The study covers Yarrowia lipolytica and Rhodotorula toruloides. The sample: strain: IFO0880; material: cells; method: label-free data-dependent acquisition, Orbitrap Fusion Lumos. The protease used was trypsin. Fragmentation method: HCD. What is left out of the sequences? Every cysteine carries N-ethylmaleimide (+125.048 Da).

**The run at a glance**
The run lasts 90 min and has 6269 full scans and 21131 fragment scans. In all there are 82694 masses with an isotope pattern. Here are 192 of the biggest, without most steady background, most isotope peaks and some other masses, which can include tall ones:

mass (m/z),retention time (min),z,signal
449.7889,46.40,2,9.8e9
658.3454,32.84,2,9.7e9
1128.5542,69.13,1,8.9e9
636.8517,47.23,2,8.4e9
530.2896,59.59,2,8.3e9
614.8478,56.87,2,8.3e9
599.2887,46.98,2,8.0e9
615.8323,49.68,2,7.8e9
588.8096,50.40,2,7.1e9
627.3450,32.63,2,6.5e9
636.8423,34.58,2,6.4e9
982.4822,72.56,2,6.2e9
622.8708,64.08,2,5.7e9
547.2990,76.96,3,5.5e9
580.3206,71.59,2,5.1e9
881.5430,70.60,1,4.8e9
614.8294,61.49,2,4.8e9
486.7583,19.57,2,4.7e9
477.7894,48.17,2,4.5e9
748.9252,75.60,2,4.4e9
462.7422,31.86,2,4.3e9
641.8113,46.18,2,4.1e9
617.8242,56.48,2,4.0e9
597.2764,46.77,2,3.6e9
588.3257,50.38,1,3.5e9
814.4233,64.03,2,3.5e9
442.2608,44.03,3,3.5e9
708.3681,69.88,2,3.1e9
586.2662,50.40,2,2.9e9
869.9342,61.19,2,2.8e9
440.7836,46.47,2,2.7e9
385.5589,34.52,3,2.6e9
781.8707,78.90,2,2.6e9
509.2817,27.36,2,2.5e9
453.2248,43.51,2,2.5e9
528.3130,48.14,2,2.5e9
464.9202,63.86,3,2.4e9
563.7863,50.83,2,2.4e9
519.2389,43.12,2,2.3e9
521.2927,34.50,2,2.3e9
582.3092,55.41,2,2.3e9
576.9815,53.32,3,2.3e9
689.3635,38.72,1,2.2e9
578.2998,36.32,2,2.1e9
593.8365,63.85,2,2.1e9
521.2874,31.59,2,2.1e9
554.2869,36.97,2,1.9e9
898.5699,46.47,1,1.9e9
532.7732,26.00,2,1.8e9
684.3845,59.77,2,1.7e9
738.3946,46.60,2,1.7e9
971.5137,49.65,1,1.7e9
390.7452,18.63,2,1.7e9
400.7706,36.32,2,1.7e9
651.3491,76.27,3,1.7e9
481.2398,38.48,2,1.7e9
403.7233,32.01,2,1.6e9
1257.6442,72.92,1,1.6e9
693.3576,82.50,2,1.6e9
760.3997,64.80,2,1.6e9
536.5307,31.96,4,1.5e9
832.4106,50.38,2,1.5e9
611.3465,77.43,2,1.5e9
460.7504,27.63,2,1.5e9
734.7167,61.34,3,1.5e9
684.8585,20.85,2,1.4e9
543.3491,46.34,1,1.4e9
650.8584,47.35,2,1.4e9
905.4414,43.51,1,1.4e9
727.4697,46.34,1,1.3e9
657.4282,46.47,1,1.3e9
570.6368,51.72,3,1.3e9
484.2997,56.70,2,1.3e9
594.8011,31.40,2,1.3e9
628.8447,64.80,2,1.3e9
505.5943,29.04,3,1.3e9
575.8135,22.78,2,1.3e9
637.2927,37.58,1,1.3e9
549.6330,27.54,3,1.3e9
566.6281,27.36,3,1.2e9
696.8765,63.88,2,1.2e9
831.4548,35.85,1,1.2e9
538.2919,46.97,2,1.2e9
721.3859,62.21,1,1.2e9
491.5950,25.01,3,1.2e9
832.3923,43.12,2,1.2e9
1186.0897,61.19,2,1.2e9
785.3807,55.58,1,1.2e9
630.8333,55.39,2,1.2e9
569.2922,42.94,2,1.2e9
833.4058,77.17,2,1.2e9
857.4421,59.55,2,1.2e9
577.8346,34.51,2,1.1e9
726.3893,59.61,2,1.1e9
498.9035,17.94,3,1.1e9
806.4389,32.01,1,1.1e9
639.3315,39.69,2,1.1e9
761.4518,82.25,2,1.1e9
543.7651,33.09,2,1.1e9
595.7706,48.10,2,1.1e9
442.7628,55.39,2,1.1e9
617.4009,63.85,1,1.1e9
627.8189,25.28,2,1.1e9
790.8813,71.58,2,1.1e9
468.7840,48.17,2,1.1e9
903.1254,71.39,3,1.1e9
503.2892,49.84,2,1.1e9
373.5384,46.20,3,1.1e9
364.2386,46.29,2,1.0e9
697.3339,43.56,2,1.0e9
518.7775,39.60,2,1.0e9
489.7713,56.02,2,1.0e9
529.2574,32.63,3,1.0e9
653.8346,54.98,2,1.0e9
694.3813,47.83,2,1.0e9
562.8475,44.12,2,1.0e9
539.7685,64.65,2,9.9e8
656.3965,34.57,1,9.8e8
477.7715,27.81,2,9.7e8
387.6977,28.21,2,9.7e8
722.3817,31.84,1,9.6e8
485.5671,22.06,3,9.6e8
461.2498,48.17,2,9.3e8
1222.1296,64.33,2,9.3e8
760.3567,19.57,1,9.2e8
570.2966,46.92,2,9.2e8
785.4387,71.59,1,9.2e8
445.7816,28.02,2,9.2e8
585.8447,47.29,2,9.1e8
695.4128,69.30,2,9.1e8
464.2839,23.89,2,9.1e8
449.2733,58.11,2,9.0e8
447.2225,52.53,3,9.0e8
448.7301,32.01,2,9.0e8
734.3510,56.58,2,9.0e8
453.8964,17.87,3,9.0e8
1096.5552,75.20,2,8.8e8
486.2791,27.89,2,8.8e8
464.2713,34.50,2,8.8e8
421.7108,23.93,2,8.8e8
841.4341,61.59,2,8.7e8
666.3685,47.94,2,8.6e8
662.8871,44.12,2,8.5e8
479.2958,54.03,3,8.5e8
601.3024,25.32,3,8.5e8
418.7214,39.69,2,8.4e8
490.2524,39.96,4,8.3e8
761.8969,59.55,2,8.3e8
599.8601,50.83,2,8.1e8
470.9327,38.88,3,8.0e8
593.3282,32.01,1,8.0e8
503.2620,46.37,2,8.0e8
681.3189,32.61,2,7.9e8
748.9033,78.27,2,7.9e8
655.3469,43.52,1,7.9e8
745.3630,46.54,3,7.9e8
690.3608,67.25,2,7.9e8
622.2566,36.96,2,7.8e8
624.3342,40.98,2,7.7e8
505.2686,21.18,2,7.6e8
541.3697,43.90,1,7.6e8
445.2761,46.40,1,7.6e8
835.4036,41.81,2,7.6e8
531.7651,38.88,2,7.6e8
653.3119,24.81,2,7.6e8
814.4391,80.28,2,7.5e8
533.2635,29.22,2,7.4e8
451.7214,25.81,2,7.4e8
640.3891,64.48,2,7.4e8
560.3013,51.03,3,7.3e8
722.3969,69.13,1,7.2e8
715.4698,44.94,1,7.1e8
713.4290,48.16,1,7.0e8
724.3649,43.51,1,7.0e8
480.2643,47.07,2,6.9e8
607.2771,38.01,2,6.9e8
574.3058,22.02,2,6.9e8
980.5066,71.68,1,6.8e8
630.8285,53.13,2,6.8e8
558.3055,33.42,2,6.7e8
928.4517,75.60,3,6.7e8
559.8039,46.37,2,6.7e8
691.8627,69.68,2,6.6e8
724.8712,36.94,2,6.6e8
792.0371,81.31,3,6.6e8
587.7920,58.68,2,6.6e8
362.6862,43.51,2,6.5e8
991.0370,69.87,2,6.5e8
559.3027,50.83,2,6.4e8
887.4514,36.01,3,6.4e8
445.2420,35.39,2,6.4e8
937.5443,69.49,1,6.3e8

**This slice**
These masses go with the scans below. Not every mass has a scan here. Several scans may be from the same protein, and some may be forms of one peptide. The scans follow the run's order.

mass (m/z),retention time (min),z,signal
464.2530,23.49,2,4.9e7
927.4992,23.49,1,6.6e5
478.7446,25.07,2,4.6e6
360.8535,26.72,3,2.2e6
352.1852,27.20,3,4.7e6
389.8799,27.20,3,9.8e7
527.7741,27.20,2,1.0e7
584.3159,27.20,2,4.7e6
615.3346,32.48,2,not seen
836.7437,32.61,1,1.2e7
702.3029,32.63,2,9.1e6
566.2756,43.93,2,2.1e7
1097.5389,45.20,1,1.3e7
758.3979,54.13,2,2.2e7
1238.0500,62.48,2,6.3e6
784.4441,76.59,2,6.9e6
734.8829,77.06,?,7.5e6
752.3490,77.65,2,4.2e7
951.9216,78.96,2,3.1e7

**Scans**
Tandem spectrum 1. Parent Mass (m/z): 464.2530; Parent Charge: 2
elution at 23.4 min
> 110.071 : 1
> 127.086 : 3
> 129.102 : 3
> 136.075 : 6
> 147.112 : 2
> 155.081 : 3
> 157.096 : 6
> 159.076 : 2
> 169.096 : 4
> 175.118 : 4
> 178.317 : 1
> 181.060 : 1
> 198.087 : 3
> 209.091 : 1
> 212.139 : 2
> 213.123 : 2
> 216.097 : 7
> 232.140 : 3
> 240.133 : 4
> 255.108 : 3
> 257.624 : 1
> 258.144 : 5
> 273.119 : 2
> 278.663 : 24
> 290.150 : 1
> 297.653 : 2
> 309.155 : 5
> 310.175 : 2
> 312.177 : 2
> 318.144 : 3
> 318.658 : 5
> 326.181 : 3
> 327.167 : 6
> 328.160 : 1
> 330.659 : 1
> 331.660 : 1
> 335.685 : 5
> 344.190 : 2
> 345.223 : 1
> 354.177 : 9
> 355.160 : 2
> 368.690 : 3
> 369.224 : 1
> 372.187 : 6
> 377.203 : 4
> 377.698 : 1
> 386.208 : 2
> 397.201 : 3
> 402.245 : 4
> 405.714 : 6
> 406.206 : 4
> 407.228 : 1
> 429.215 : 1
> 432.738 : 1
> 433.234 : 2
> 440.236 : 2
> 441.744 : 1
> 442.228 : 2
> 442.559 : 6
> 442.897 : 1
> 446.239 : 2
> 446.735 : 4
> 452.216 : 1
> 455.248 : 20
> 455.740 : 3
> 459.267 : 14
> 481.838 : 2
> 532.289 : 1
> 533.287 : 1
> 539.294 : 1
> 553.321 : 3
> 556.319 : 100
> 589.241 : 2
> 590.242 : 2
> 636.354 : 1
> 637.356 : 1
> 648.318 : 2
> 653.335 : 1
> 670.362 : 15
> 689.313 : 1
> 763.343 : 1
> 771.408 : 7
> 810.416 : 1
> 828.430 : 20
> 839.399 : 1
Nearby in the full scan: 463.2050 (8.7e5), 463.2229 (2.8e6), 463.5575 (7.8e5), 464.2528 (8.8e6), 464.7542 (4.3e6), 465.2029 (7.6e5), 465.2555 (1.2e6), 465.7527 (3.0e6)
Proposed sequence: VGTNPGGLGR
Match confidence: high
Runners-up: -
Source protein: Mitochondrial import inner membrane translocase subunit TIM54 (FGENESH: predicted gene_7.435, A0A0K3CEP4)
Labelled peaks: y(6) 556.319, y(6)^2 278.663, y(9) 828.430, p-H2O^2 455.248, y(7) 670.362, y(5) 459.267, b(4)-H2O 354.177, internal-TN 216.097, y(8) 771.408, b(4) 372.187, b(2) 157.096, y(9)-H2O^2 405.714, y(7)^2 335.685, b(3) 258.144, y(9)-NH3^2 406.206, y(8)-H2O^2 377.203, y(1) 175.118, b(3)-H2O 240.133, y(4) 402.245, y(2) 232.140, internal-GTN-H2O 255.108, internal-TN-H2O 198.087, a(2) 129.102, internal-PG 155.081, p-NH3^2 455.740, internal-PG-CO 127.086, b(4)-NH3 355.160, internal-GTN 273.119, a(4) 344.190, internal-GT 159.076, y(8)^2 386.208, b(5)-NH3 452.216, y(3) 345.223, y(8)-NH3^2 377.698, y(7)-NH3 653.335, y(9)-H2O 810.416, y(6)-NH3 539.294

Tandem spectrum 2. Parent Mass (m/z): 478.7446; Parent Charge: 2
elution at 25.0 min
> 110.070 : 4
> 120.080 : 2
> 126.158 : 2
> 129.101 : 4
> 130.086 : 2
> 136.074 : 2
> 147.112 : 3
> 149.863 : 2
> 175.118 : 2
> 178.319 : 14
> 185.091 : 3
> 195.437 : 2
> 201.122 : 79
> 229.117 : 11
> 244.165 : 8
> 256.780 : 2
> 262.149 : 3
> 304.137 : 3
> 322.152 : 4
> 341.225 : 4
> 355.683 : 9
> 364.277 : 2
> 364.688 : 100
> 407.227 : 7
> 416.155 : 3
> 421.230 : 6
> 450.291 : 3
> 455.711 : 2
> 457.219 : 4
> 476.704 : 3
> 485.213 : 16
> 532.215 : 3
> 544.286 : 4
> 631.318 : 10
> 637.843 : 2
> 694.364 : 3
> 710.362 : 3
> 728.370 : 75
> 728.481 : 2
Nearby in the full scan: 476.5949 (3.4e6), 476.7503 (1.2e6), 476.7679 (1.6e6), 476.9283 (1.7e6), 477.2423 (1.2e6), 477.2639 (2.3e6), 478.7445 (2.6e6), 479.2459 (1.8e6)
Proposed sequence: DLPSHYPK
Match confidence: high
Runners-up: -
Source protein: dipeptidyl-peptidase III (FGENESH: predicted gene_18.100, A0A0K3CRE9)
Labelled peaks: y(6)^2 364.688, a(2) 201.122, y(6) 728.370, internal-PSHY 485.213, b(2) 229.117, y(5) 631.318, y(6)-H2O^2 355.683, y(2) 244.165, y(3) 407.227, y(7)^2 421.230, y(1)-H2O 129.101, imm(H) 110.070, y(4) 544.286, internal-PSH 322.152, internal-PSH-H2O 304.137, internal-PS 185.091, y(1) 147.112, y(6)-H2O 710.362, y(1)-NH3 130.086, imm(Y) 136.074

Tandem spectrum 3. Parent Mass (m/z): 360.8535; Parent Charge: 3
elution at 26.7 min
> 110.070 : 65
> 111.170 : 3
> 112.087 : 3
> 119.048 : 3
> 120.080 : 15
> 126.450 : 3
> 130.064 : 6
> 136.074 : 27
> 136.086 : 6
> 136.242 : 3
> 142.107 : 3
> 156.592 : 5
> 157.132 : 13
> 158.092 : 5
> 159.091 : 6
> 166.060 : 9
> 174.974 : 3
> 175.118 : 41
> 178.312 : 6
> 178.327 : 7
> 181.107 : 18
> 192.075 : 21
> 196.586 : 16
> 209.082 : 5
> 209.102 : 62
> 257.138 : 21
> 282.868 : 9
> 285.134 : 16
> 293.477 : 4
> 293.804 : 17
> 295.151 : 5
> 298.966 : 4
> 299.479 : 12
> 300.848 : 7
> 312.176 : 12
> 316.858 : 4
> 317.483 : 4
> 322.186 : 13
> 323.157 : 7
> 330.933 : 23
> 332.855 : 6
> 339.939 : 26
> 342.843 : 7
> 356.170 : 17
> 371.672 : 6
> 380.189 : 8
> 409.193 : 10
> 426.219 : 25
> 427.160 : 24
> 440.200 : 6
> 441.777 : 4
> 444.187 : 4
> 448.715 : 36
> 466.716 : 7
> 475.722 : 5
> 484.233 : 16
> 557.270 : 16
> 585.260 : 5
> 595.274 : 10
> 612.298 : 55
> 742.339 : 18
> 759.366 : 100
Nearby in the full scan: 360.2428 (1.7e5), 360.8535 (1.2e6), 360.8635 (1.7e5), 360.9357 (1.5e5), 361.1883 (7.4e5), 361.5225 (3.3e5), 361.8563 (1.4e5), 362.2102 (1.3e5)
Proposed sequence: IAHFWNHR
Match confidence: high
Runners-up: -
Source protein: Mitochondrial import inner membrane translocase subunit TIM54 (FGENESH: predicted gene_7.435, A0A0K3CEP4)
Labelled peaks: y(5) 759.366, imm(H) 110.070, internal-AH 209.102, y(4) 612.298, y(1) 175.118, y(6)^2 448.715, y(3) 426.219, internal-HF-CO 257.138, internal-AH-CO 181.107, y(5)-NH3 742.339, internal-AHF 356.170, internal-HF 285.134, y(7)^2 484.233, imm(F) 120.080, a(2) 157.132, b(3) 322.186, y(6)^3 299.479, y(2) 312.176, y(4)-NH3 595.274, y(3)-NH3 409.193, y(5)^2 380.189, y(7)^3 323.157, y(6)-NH3^2 440.200, imm(W) 159.091, y(5)-NH3^2 371.672, y(1)-NH3 158.092, y(2)-NH3 295.151, y(7)-NH3^2 475.722, y(2)^2 156.592, imm(R-NH3) 112.087

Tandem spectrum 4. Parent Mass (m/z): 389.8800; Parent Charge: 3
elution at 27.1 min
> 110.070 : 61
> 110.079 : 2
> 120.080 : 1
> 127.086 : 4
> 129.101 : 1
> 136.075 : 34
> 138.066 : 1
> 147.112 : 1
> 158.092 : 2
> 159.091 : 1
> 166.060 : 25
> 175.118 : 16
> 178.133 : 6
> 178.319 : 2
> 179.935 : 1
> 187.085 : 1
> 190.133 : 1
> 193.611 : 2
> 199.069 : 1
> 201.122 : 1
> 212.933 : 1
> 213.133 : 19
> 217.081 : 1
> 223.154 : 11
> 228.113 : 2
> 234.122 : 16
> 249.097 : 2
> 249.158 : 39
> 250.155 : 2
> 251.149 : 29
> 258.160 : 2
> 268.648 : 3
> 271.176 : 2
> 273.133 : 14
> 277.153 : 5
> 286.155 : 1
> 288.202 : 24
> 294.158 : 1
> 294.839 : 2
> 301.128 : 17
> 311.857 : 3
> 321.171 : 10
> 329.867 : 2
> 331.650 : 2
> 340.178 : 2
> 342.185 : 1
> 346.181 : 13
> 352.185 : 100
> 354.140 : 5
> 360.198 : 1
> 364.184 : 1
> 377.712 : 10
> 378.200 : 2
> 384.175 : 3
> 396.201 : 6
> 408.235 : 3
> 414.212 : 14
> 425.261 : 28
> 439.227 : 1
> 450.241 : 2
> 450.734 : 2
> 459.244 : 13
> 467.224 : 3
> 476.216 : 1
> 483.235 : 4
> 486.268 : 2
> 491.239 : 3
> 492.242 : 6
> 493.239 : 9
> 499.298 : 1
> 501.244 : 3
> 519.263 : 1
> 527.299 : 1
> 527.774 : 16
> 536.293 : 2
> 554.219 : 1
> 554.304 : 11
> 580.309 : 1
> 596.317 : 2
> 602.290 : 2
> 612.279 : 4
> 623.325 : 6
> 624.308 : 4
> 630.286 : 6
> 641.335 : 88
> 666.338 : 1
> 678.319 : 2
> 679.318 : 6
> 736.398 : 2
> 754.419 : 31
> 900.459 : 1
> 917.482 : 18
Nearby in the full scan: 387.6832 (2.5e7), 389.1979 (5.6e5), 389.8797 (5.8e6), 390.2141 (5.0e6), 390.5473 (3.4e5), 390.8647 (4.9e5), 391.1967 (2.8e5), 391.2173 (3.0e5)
Proposed sequence: IHYISEHIR
Match confidence: high
Runners-up: -
Source protein: proteasome endopeptidase complex (AAT19DRAFT_16728, A0A2T0A456)
Labelled peaks: y(8)^3 352.185, y(5) 641.335, imm(H) 110.070, internal-YI-CO 249.158, imm(Y) 136.075, y(6) 754.419, b(2) 251.149, y(3) 425.261, y(2) 288.202, y(3)^2 213.133, y(7) 917.482, internal-HY 301.128, y(8)^2 527.774, y(1) 175.118, b(3) 414.212, internal-HY-CO 273.133, y(7)^2 459.244, y(4) 554.304, a(2) 223.154, y(6)^2 377.712, y(5)^2 321.171, b(3)-H2O 396.201, y(5)-H2O 623.325, internal-YI 277.153, internal-SEH 354.140, y(5)-NH3 624.308, internal-HYIS 501.244, y(3)-NH3 408.235, internal-ISEH 467.224, y(4)-H2O^2 268.648, y(7)-H2O^2 450.241, y(7)-NH3^2 450.734, y(4)-H2O 536.293, y(2)-NH3 271.176, b(5)-H2O 596.317, y(1)-NH3 158.092, b(4) 527.299, internal-YIS 364.184, y(7)-NH3 900.459, y(8)-NH3^2 519.263, internal-IS 201.122, a(4) 499.298, internal-SE-H2O 199.069, internal-SE 217.081

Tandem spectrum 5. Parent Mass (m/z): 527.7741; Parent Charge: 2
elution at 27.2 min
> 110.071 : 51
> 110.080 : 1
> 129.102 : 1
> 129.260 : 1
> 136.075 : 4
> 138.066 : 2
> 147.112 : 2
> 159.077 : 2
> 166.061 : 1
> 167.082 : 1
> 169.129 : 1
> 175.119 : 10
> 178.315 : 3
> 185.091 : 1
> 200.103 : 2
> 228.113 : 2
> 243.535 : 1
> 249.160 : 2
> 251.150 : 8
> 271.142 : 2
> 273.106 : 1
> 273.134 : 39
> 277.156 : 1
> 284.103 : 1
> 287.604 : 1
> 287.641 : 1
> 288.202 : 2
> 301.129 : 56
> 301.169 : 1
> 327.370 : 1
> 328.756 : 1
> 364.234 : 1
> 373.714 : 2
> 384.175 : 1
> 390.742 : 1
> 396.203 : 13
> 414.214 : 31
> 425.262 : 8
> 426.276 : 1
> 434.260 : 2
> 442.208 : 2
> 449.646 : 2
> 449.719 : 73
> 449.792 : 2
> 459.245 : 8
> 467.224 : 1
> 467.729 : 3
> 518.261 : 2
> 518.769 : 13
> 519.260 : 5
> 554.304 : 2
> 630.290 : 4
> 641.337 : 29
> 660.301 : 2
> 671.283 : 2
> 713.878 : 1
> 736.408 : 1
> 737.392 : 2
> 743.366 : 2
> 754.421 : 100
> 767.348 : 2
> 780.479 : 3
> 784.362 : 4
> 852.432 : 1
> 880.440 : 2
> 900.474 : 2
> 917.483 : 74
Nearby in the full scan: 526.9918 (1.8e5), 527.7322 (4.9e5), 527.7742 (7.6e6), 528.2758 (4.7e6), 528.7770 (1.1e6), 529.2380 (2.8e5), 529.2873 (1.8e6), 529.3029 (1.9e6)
Compared with scan 4, this peptide measures about 113.08 Da lighter. The two peak together, so the shorter may have broken off the longer in the ion source. Recurring here: scan 4's y(1), y(2), y(3), y(4), y(5), y(6), y(7) and y(7)^2. Shifted by that mass: scan 4's b(3) to 301.129 (b(2) here), b(4) to 414.214 (b(3) here).
Proposed sequence: HYISEHIR
Match confidence: high
Runners-up: -
Source protein: proteasome endopeptidase complex (AAT19DRAFT_16728, A0A2T0A456)
Labelled peaks: y(6) 754.421, y(7) 917.483, b(2) 301.129, imm(H) 110.071, a(2) 273.134, b(3) 414.214, y(5) 641.337, p-H2O^2 518.769, b(3)-H2O 396.203, y(1) 175.119, y(3) 425.262, y(7)^2 459.245, internal-HI 251.150, p-NH3^2 519.260, b(5) 630.290, imm(Y) 136.075, y(6)-NH3 737.392, y(4) 554.304, b(6) 767.348, internal-YI-CO 249.160, y(2) 288.202, internal-ISEH 467.224, y(6)-H2O 736.408, internal-YI 277.156, b(6)^2 384.175

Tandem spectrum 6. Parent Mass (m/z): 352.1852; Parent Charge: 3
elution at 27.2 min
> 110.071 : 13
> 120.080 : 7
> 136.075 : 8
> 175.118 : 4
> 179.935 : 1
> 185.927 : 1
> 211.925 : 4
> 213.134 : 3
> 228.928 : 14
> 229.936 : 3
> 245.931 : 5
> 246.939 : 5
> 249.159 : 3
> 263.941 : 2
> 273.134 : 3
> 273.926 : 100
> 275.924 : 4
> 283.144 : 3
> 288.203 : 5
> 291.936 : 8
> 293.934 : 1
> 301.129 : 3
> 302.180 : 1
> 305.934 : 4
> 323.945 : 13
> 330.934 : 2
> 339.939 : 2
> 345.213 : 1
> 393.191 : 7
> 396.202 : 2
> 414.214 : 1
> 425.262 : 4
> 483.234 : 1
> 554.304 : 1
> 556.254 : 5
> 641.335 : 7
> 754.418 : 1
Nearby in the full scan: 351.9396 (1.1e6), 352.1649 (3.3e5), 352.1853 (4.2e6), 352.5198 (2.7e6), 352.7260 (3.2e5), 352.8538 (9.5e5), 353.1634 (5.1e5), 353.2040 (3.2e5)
Same neutral mass as scan 5, at another charge and at about the same time. Shared peaks include that scan's b(2), b(3), y(1), y(2), y(3), y(4), y(5) and y(6).
Proposed sequence: HYISEHIR
Match confidence: high
Runners-up: -
Source protein: proteasome endopeptidase complex (AAT19DRAFT_16728, A0A2T0A456)
Labelled peaks: imm(H) 110.071, imm(Y) 136.075, y(5) 641.335, y(2) 288.203, y(1) 175.118, y(3) 425.262, b(2) 301.129, y(3)^2 213.134, a(2) 273.134, b(3)-H2O 396.202, b(4)-H2O 483.234, b(3) 414.214, y(6) 754.418, y(4) 554.304

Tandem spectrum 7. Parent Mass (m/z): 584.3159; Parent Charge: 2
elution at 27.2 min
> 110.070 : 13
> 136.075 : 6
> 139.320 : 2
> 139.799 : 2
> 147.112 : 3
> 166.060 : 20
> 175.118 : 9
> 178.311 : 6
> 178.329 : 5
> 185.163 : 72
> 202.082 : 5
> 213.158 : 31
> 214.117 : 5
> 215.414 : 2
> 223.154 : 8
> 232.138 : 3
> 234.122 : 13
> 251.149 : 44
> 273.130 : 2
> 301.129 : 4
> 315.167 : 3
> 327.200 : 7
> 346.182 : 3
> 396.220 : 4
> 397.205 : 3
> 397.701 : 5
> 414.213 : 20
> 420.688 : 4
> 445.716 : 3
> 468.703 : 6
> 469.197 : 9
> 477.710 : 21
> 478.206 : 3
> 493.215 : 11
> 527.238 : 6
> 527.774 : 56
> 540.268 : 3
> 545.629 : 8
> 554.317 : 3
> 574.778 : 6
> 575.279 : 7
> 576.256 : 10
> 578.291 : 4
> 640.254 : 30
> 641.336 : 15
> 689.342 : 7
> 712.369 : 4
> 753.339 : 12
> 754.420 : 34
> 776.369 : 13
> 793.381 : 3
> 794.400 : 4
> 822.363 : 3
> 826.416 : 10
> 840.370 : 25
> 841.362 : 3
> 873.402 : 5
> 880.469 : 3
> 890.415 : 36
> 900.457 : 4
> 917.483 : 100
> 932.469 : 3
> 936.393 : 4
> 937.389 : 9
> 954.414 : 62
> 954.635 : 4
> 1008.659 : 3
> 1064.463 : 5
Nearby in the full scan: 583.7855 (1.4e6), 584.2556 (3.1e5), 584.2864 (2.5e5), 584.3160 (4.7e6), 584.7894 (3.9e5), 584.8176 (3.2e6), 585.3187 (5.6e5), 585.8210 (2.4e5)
The same neutral mass as scan 4, in a different charge state and at about the same time. Recurring here: scan 4's b(2), b(3), y(1), y(5), y(6), y(7) and y(8)^2.
Proposed sequence: IHYISEHIR
Match confidence: fairly high
Runners-up: -
Source protein: proteasome endopeptidase complex (AAT19DRAFT_16728, A0A2T0A456)
Labelled peaks: y(7) 917.483, y(8)^2 527.774, b(2) 251.149, y(6) 754.420, b(3) 414.213, y(5) 641.336, imm(H) 110.070, y(1) 175.118, a(2) 223.154, imm(Y) 136.075, y(7)-NH3 900.457
Probable second peptide in the scan: LVNSLM(ox)M(ox)NGR, charge 2, m/z 583.79; its peaks: b(2) 213.158, y(2) 232.138, b(3) 327.200, y(3) 346.182, y(4) 493.215, y(5) 640.254, y(6) 753.339, y(7) 840.370, y(8) 954.414

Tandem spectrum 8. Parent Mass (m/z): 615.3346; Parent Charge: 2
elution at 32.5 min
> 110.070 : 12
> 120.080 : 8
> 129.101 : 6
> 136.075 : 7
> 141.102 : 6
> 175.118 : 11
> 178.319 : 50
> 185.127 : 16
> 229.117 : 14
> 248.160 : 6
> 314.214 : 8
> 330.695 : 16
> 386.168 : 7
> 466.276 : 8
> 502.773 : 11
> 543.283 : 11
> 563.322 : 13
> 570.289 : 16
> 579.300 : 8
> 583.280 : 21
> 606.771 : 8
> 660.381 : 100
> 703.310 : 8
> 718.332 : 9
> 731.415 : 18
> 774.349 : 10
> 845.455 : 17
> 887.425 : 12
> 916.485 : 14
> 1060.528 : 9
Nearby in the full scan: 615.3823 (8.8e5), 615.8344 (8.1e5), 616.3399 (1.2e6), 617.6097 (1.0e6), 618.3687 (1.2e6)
Proposed sequence: ALEANAPPPPPR
Match confidence: high
Runners-up: -
Source protein: Tubulin gamma chain (FGENESH: predicted gene_4.114, A0A0K3CD16)
Labelled peaks: y(6) 660.381, y(7) 731.415, y(8) 845.455, y(6)^2 330.695, b(6) 570.289, b(2) 185.127, y(9) 916.485, y(5) 563.322, y(1) 175.118, y(4) 466.276

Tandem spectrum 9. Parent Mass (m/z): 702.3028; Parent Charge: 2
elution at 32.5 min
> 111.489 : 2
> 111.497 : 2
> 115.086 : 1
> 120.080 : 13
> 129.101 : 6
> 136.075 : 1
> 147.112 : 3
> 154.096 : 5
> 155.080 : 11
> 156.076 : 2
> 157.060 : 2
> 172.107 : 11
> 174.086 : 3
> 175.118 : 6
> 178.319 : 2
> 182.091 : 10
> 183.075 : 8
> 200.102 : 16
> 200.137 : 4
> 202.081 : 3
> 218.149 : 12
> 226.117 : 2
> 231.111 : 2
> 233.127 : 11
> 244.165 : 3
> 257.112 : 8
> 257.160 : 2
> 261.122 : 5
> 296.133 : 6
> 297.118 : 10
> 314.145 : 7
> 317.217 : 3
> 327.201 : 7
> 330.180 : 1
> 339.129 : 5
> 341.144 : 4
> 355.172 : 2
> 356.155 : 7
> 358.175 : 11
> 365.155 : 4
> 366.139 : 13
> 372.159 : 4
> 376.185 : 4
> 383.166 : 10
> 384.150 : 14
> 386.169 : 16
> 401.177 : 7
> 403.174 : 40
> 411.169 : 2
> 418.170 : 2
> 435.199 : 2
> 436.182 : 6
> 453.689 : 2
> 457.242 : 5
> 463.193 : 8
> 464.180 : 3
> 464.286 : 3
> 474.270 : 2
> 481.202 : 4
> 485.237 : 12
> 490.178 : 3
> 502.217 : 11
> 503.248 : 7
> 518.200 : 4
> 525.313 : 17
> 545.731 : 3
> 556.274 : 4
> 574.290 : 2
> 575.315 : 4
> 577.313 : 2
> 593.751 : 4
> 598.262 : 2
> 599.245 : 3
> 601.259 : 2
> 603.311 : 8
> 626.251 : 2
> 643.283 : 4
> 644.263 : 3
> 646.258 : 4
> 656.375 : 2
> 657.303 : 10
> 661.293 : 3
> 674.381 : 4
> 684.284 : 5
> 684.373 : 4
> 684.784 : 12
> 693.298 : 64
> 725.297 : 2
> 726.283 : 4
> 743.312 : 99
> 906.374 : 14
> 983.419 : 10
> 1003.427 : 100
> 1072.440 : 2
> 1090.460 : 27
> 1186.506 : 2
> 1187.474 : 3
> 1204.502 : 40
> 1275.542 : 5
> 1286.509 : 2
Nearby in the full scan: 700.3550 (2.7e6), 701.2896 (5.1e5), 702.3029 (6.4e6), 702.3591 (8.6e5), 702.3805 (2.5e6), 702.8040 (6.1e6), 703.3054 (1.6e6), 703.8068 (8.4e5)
Proposed sequence: QANSPYPQDCR
Match confidence: high
Runners-up: -
Source protein: Fucosyltransferase (FGENESH: predicted gene_7.188, A0A0K3CH68)
Labelled peaks: y(7) 1003.427, y(5) 743.312, p-H2O^2 693.298, y(9) 1204.502, y(2) 403.174, y(8) 1090.460, b(2) 200.102, y(6) 906.374, b(4)-NH3 384.150, internal-PY-CO 233.127, y(7)^2 502.217, internal-PYP 358.175, a(2) 172.107, b(9)-H2O 983.419, b(3)-NH3 297.118, b(4)-H2O 383.166, b(2)-H2O 182.091, b(2)-NH3 183.075, b(4) 401.177, b(3) 314.145, y(1) 175.118, b(3)-H2O 296.133, y(10) 1275.542, internal-PY 261.122, y(9)-H2O^2 593.751, internal-PQD 341.144, y(5)-NH3 726.283, y(3) 518.200, y(5)^2 372.159, y(4) 646.258, b(6)-H2O 643.283, b(5)-NH3 481.202, y(9)-NH3 1187.474, internal-NS-CO 174.086, internal-NS 202.081, b(6)-NH3 644.263, b(6) 661.293, y(8)^2 545.731, y(8)-H2O 1072.440, y(6)^2 453.689, internal-PQ 226.117, internal-PYPQD 601.259, y(5)-H2O 725.297, imm(Y) 136.075

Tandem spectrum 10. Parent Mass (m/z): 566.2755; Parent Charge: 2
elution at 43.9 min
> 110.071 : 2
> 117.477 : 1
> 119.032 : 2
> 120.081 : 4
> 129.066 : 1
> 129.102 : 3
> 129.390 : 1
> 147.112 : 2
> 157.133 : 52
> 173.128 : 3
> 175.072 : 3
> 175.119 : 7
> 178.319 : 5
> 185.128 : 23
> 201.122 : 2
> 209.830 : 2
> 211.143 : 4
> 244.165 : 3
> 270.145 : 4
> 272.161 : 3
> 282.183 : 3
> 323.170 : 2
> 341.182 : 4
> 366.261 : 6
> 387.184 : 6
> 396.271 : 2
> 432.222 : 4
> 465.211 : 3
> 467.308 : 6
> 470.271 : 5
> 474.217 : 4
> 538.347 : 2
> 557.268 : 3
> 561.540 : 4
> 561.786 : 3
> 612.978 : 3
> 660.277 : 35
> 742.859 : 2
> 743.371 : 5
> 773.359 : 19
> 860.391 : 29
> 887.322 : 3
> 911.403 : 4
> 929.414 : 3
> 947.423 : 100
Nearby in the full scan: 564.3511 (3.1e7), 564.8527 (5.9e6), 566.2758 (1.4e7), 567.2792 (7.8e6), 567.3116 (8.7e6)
Proposed sequence: ALSSICQER
Match confidence: high
Runners-up: -
Source protein: Tubulin gamma chain (FGENESH: predicted gene_4.114, A0A0K3CD16)
Labelled peaks: y(7) 947.423, a(2) 157.133, y(4) 660.277, y(6) 860.391, b(2) 185.128, y(5) 773.359, y(1) 175.119, y(5)^2 387.184, b(4)-H2O 341.182, y(3) 432.222, y(7)^2 474.217, a(3) 244.165, y(7)-H2O^2 465.211, b(3) 272.161, p-H2O^2 557.268, y(7)-H2O 929.414, internal-SS 175.072, internal-LS-CO 173.128, internal-LS 201.122

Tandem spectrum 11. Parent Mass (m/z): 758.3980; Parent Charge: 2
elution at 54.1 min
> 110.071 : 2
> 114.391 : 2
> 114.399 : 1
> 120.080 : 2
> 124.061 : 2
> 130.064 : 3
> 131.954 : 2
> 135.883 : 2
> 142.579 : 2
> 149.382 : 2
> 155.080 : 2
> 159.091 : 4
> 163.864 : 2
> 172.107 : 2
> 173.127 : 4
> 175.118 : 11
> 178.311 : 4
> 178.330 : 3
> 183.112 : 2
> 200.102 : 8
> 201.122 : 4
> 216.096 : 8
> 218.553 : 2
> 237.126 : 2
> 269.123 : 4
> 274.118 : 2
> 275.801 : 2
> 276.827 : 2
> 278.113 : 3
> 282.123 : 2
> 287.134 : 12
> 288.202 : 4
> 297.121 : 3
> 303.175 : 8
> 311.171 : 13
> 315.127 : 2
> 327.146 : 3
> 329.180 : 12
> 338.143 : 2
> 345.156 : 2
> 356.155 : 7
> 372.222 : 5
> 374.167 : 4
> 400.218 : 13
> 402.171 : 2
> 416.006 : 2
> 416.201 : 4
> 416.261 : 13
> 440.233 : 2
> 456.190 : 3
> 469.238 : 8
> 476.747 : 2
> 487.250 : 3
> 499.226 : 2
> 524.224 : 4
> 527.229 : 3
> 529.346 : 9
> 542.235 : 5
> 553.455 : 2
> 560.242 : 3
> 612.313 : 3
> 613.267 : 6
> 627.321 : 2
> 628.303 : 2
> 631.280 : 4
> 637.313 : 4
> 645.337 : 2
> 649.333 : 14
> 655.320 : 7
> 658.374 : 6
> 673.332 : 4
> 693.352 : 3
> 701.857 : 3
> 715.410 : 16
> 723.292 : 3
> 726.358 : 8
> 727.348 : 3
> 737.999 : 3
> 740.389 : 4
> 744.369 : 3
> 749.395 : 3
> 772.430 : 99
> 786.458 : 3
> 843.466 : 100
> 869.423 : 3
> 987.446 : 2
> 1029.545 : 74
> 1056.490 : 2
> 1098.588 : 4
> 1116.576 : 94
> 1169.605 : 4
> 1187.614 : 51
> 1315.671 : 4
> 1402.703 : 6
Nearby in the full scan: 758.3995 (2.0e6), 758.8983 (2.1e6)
Proposed sequence: ISQASWAGGEIIQR
Match confidence: high
Runners-up: -
Source protein: dipeptidyl-peptidase III (FGENESH: predicted gene_18.100, A0A0K3CRE9)
Labelled peaks: y(8) 843.466, y(7) 772.430, y(10) 1116.576, y(9) 1029.545, y(11) 1187.614, y(6) 715.410, y(12)-H2O^2 649.333, y(3) 416.261, b(4) 400.218, b(3)-H2O 311.171, internal-SQA 287.134, b(3) 329.180, y(1) 175.118, y(4) 529.346, y(2) 303.175, internal-SQ 216.096, internal-QA 200.102, b(5)-H2O 469.238, b(7)-H2O 726.358, b(6)-H2O 655.320, y(13) 1402.703, a(4) 372.222, imm(W) 159.091, b(6) 673.332, internal-SQA-H2O 269.123, y(12) 1315.671, internal-SQAS 374.167, a(2) 173.127, b(2) 201.122, y(11)-H2O 1169.605, b(5) 487.250, y(13)^2 701.857, b(7) 744.369, p-H2O^2 749.395, internal-ASW-H2O 327.146, internal-AGGE 315.127, b(10) 987.446, internal-ASW 345.156, a(6) 645.337, b(2)-H2O 183.112, internal-QA-CO 172.107, internal-SW 274.118

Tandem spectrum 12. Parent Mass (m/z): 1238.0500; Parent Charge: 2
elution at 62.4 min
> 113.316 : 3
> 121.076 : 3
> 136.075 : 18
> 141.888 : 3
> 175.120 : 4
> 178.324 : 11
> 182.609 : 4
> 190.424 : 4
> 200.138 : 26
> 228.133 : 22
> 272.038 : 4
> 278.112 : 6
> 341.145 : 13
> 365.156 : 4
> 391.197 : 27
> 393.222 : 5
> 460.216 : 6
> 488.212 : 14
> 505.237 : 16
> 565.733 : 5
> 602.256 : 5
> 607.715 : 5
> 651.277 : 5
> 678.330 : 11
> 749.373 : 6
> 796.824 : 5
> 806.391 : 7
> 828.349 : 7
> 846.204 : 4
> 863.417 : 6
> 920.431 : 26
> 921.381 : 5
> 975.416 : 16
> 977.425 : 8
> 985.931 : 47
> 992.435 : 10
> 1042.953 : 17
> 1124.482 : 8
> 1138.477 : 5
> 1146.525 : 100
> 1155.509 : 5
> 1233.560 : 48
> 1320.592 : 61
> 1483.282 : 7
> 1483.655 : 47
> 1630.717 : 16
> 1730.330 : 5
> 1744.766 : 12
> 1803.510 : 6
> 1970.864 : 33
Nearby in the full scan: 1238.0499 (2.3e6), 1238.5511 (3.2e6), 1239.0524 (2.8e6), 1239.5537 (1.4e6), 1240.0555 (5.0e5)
Proposed sequence: NLYNPENFYSSPEGGGAGNNFAR
Match confidence: high
Runners-up: -
Source protein: Tubulin gamma chain (FGENESH: predicted gene_4.114, A0A0K3CD16)
Labelled peaks: y(12) 1146.525, y(14) 1320.592, y(13) 1233.560, y(15) 1483.655, y(19)^2 985.931, y(19) 1970.864, b(3) 391.197, y(10) 920.431, a(2) 200.138, b(2) 228.133, imm(Y) 136.075, y(20)^2 1042.953, y(16) 1630.717, b(4) 505.237, b(8)-NH3 975.416, b(4)-NH3 488.212, internal-NPE 341.145, y(17) 1744.766, y(6) 678.330, b(8) 992.435, y(21)^2 1124.482, y(19)-NH3^2 977.425, b(7)-NH3 828.349, y(8) 806.391, y(9) 863.417, internal-YN 278.112, y(7) 749.373, internal-PENFY 651.277, b(9)-NH3 1138.477, y(3) 393.222, b(9) 1155.509, y(1) 175.120

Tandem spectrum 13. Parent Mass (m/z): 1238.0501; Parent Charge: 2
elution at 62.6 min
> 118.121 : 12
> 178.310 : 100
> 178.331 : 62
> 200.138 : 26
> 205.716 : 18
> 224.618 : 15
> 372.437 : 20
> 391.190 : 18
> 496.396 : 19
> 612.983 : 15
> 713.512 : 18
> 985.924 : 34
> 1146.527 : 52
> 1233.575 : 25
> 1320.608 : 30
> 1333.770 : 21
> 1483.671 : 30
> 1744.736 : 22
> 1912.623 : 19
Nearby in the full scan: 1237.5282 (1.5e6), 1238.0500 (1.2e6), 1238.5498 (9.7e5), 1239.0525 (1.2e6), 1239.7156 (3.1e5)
The same precursor as scan 12 and at about the same time. The peaks in common include that scan's b(3), y(12), y(13), y(14), y(15), y(17) and y(19)^2.
Proposed sequence: NLYNPENFYSSPEGGGAGNNFAR
Match confidence: fairly high
Runners-up: -
Source protein: Tubulin gamma chain (FGENESH: predicted gene_4.114, A0A0K3CD16)
Labelled peaks: y(12) 1146.527, y(19)^2 985.924, y(14) 1320.608, y(15) 1483.671, a(2) 200.138, y(13) 1233.575, y(17) 1744.736, b(3) 391.190

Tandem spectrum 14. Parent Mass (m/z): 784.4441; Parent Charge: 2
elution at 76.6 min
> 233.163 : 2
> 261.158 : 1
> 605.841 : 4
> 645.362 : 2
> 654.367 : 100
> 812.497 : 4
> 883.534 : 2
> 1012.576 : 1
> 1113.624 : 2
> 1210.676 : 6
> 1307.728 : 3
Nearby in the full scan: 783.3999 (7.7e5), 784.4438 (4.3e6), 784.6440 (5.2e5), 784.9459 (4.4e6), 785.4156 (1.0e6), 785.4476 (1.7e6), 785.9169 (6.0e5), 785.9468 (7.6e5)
Proposed sequence: FLPPTEAPLSLVQR
Match confidence: fairly high
Runners-up: -
Source protein: Uncharacterized protein (FGENESH: predicted gene_6.138, A0A0K3CFR7)
Labelled peaks: y(12)^2 654.367, y(11) 1210.676, y(7) 812.497, y(11)^2 605.841, y(12) 1307.728, y(10) 1113.624, y(8) 883.534, a(2) 233.163, y(12)-H2O^2 645.362, y(9) 1012.576, b(2) 261.158

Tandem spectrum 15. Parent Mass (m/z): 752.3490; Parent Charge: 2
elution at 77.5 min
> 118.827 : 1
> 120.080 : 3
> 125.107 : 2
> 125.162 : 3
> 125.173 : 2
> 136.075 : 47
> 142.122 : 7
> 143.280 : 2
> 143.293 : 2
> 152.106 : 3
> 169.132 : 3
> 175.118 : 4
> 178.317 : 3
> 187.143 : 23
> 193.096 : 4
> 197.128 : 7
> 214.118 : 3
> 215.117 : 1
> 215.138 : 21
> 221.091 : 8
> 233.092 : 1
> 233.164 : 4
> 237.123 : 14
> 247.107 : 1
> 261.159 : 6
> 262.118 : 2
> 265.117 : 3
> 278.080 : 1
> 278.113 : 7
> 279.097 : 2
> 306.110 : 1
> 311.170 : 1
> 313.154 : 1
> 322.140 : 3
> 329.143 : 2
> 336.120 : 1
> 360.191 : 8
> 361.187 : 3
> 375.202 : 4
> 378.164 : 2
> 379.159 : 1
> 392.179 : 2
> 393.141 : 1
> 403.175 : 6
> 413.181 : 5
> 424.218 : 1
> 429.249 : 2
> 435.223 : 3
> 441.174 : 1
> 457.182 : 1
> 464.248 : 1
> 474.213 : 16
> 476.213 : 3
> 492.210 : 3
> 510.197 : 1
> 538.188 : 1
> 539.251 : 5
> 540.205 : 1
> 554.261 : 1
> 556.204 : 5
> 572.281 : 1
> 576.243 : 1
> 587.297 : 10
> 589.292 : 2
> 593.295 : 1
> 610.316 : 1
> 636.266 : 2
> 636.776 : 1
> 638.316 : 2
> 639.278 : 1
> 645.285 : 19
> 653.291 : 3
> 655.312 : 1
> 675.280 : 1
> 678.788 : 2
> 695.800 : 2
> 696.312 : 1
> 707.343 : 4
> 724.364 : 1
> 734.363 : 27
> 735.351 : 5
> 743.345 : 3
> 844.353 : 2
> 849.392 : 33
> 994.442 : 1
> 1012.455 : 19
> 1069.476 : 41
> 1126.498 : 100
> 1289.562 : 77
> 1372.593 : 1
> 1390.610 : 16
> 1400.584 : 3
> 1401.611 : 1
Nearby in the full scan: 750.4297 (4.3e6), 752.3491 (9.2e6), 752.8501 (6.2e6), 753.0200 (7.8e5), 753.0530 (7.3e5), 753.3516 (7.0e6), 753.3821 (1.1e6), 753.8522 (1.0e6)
Proposed sequence: LTYGGYDFLACR
Match confidence: high
Runners-up: -
Source protein: Serine/threonine-protein kinase RIO2 (FGENESH: predicted gene_1.437, A0A0K3CBQ7)
Labelled peaks: y(9) 1126.498, y(10) 1289.562, imm(Y) 136.075, y(8) 1069.476, y(6) 849.392, y(5) 734.363, a(2) 187.143, b(2) 215.138, y(7) 1012.455, y(10)^2 645.285, y(3) 474.213, y(11) 1390.610, internal-TY-CO 237.123, y(4) 587.297, internal-YG 221.091, b(3)-H2O 360.191, internal-YGG 278.113, b(2)-H2O 197.128, y(2) 403.175, internal-FL 261.159, internal-YDFL 539.251, internal-FL-CO 233.164, y(1) 175.118, internal-YG-CO 193.096, internal-TY 265.117, p-H2O^2 743.345, imm(F) 120.080, internal-TYG 322.140, b(4) 435.223, internal-YD 279.097, internal-GYD 336.120, b(6) 655.312, y(7)-H2O 994.442, internal-YGGY 441.174, internal-GGYD 393.141, y(11)-H2O 1372.593, internal-TYGG 379.159, y(3)-NH3 457.182, internal-TY-H2O 247.107, y(10)-NH3^2 636.776

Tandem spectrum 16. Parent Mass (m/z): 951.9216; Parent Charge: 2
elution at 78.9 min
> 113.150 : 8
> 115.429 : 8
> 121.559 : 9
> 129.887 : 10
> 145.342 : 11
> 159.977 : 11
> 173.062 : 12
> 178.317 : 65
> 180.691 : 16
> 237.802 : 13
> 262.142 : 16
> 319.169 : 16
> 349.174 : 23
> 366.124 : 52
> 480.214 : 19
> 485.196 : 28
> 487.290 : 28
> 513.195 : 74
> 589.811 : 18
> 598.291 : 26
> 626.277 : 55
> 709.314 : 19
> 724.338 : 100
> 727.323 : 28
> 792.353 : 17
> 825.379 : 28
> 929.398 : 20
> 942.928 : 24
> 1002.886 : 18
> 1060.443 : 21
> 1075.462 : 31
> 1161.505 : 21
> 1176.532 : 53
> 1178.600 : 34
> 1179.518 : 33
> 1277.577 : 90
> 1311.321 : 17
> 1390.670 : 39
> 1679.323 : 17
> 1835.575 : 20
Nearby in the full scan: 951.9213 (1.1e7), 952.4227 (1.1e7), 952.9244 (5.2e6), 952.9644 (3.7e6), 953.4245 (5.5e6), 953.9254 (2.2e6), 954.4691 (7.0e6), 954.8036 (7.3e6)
Proposed sequence: CHFLTTSYTPFMSDK
Match confidence: high
Runners-up: -
Source protein: Tubulin gamma chain (FGENESH: predicted gene_4.114, A0A0K3CD16)
Labelled peaks: y(6) 724.338, y(11) 1277.577, b(3) 513.195, b(4) 626.277, y(10) 1176.532, b(2) 366.124, y(12) 1390.670, b(9) 1179.518, y(7) 825.379, a(3) 485.196, b(5) 727.323, p-H2O^2 942.928, y(3) 349.174, b(8)-H2O 1060.443, b(9)-H2O 1161.505, b(5)-H2O 709.314, y(4) 480.214, y(2) 262.142

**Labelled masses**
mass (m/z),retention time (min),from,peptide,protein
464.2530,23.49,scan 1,VGTNPGGLGR,Mitochondrial import inner membrane translocase subunit TIM54 (A0A0K3CEP4)
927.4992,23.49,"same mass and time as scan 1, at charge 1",VGTNPGGLGR,Mitochondrial import inner membrane translocase subunit TIM54 (A0A0K3CEP4)
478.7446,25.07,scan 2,DLPSHYPK,dipeptidyl-peptidase III (A0A0K3CRE9)
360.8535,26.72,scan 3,IAHFWNHR,Mitochondrial import inner membrane translocase subunit TIM54 (A0A0K3CEP4)
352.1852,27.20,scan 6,HYISEHIR,proteasome endopeptidase complex (A0A2T0A456)
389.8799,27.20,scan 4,IHYISEHIR,proteasome endopeptidase complex (A0A2T0A456)
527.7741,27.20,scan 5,HYISEHIR,proteasome endopeptidase complex (A0A2T0A456)
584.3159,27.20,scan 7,IHYISEHIR,proteasome endopeptidase complex (A0A2T0A456)
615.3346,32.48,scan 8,ALEANAPPPPPR,Tubulin gamma chain (A0A0K3CD16)
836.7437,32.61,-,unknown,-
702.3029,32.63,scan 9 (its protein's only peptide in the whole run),QANSPYPQDCR,Fucosyltransferase (A0A0K3CH68) (rests on one peptide)
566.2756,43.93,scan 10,ALSSICQER,Tubulin gamma chain (A0A0K3CD16)
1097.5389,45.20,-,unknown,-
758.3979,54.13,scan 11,ISQASWAGGEIIQR,dipeptidyl-peptidase III (A0A0K3CRE9)
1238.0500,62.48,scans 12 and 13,NLYNPENFYSSPEGGGAGNNFAR,Tubulin gamma chain (A0A0K3CD16)
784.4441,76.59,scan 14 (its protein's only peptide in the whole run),FLPPTEAPLSLVQR,Uncharacterized protein (A0A0K3CFR7) (rests on one peptide)
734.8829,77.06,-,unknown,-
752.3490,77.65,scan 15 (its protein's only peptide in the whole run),LTYGGYDFLACR,Serine/threonine-protein kinase RIO2 (A0A0K3CBQ7) (rests on one peptide)
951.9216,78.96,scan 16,CHFLTTSYTPFMSDK,Tubulin gamma chain (A0A0K3CD16)

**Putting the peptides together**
- Scans 1 and 3: 2 peptides of Mitochondrial import inner membrane translocase subunit TIM54 (FGENESH: predicted gene_7.435, A0A0K3CEP4). These scans cover residues 147-156 and 367-374 of its 596 residues.
- Scans 2 and 11: 2 peptides of dipeptidyl-peptidase III (FGENESH: predicted gene_18.100, A0A0K3CRE9). These scans cover residues 94-107 and 276-283 of its 790 residues.
- Scans 4, 5, 6 and 7: 2 peptides of proteasome endopeptidase complex (AAT19DRAFT_16728, A0A2T0A456). These scans cover residues 120-128 of its 368 residues.
- Scans 8, 10, 12, 13 and 16: 4 peptides of Tubulin gamma chain (FGENESH: predicted gene_4.114, A0A0K3CD16). These scans cover residues 110-132, 236-244, 293-307 and 406-417 of its 505 residues.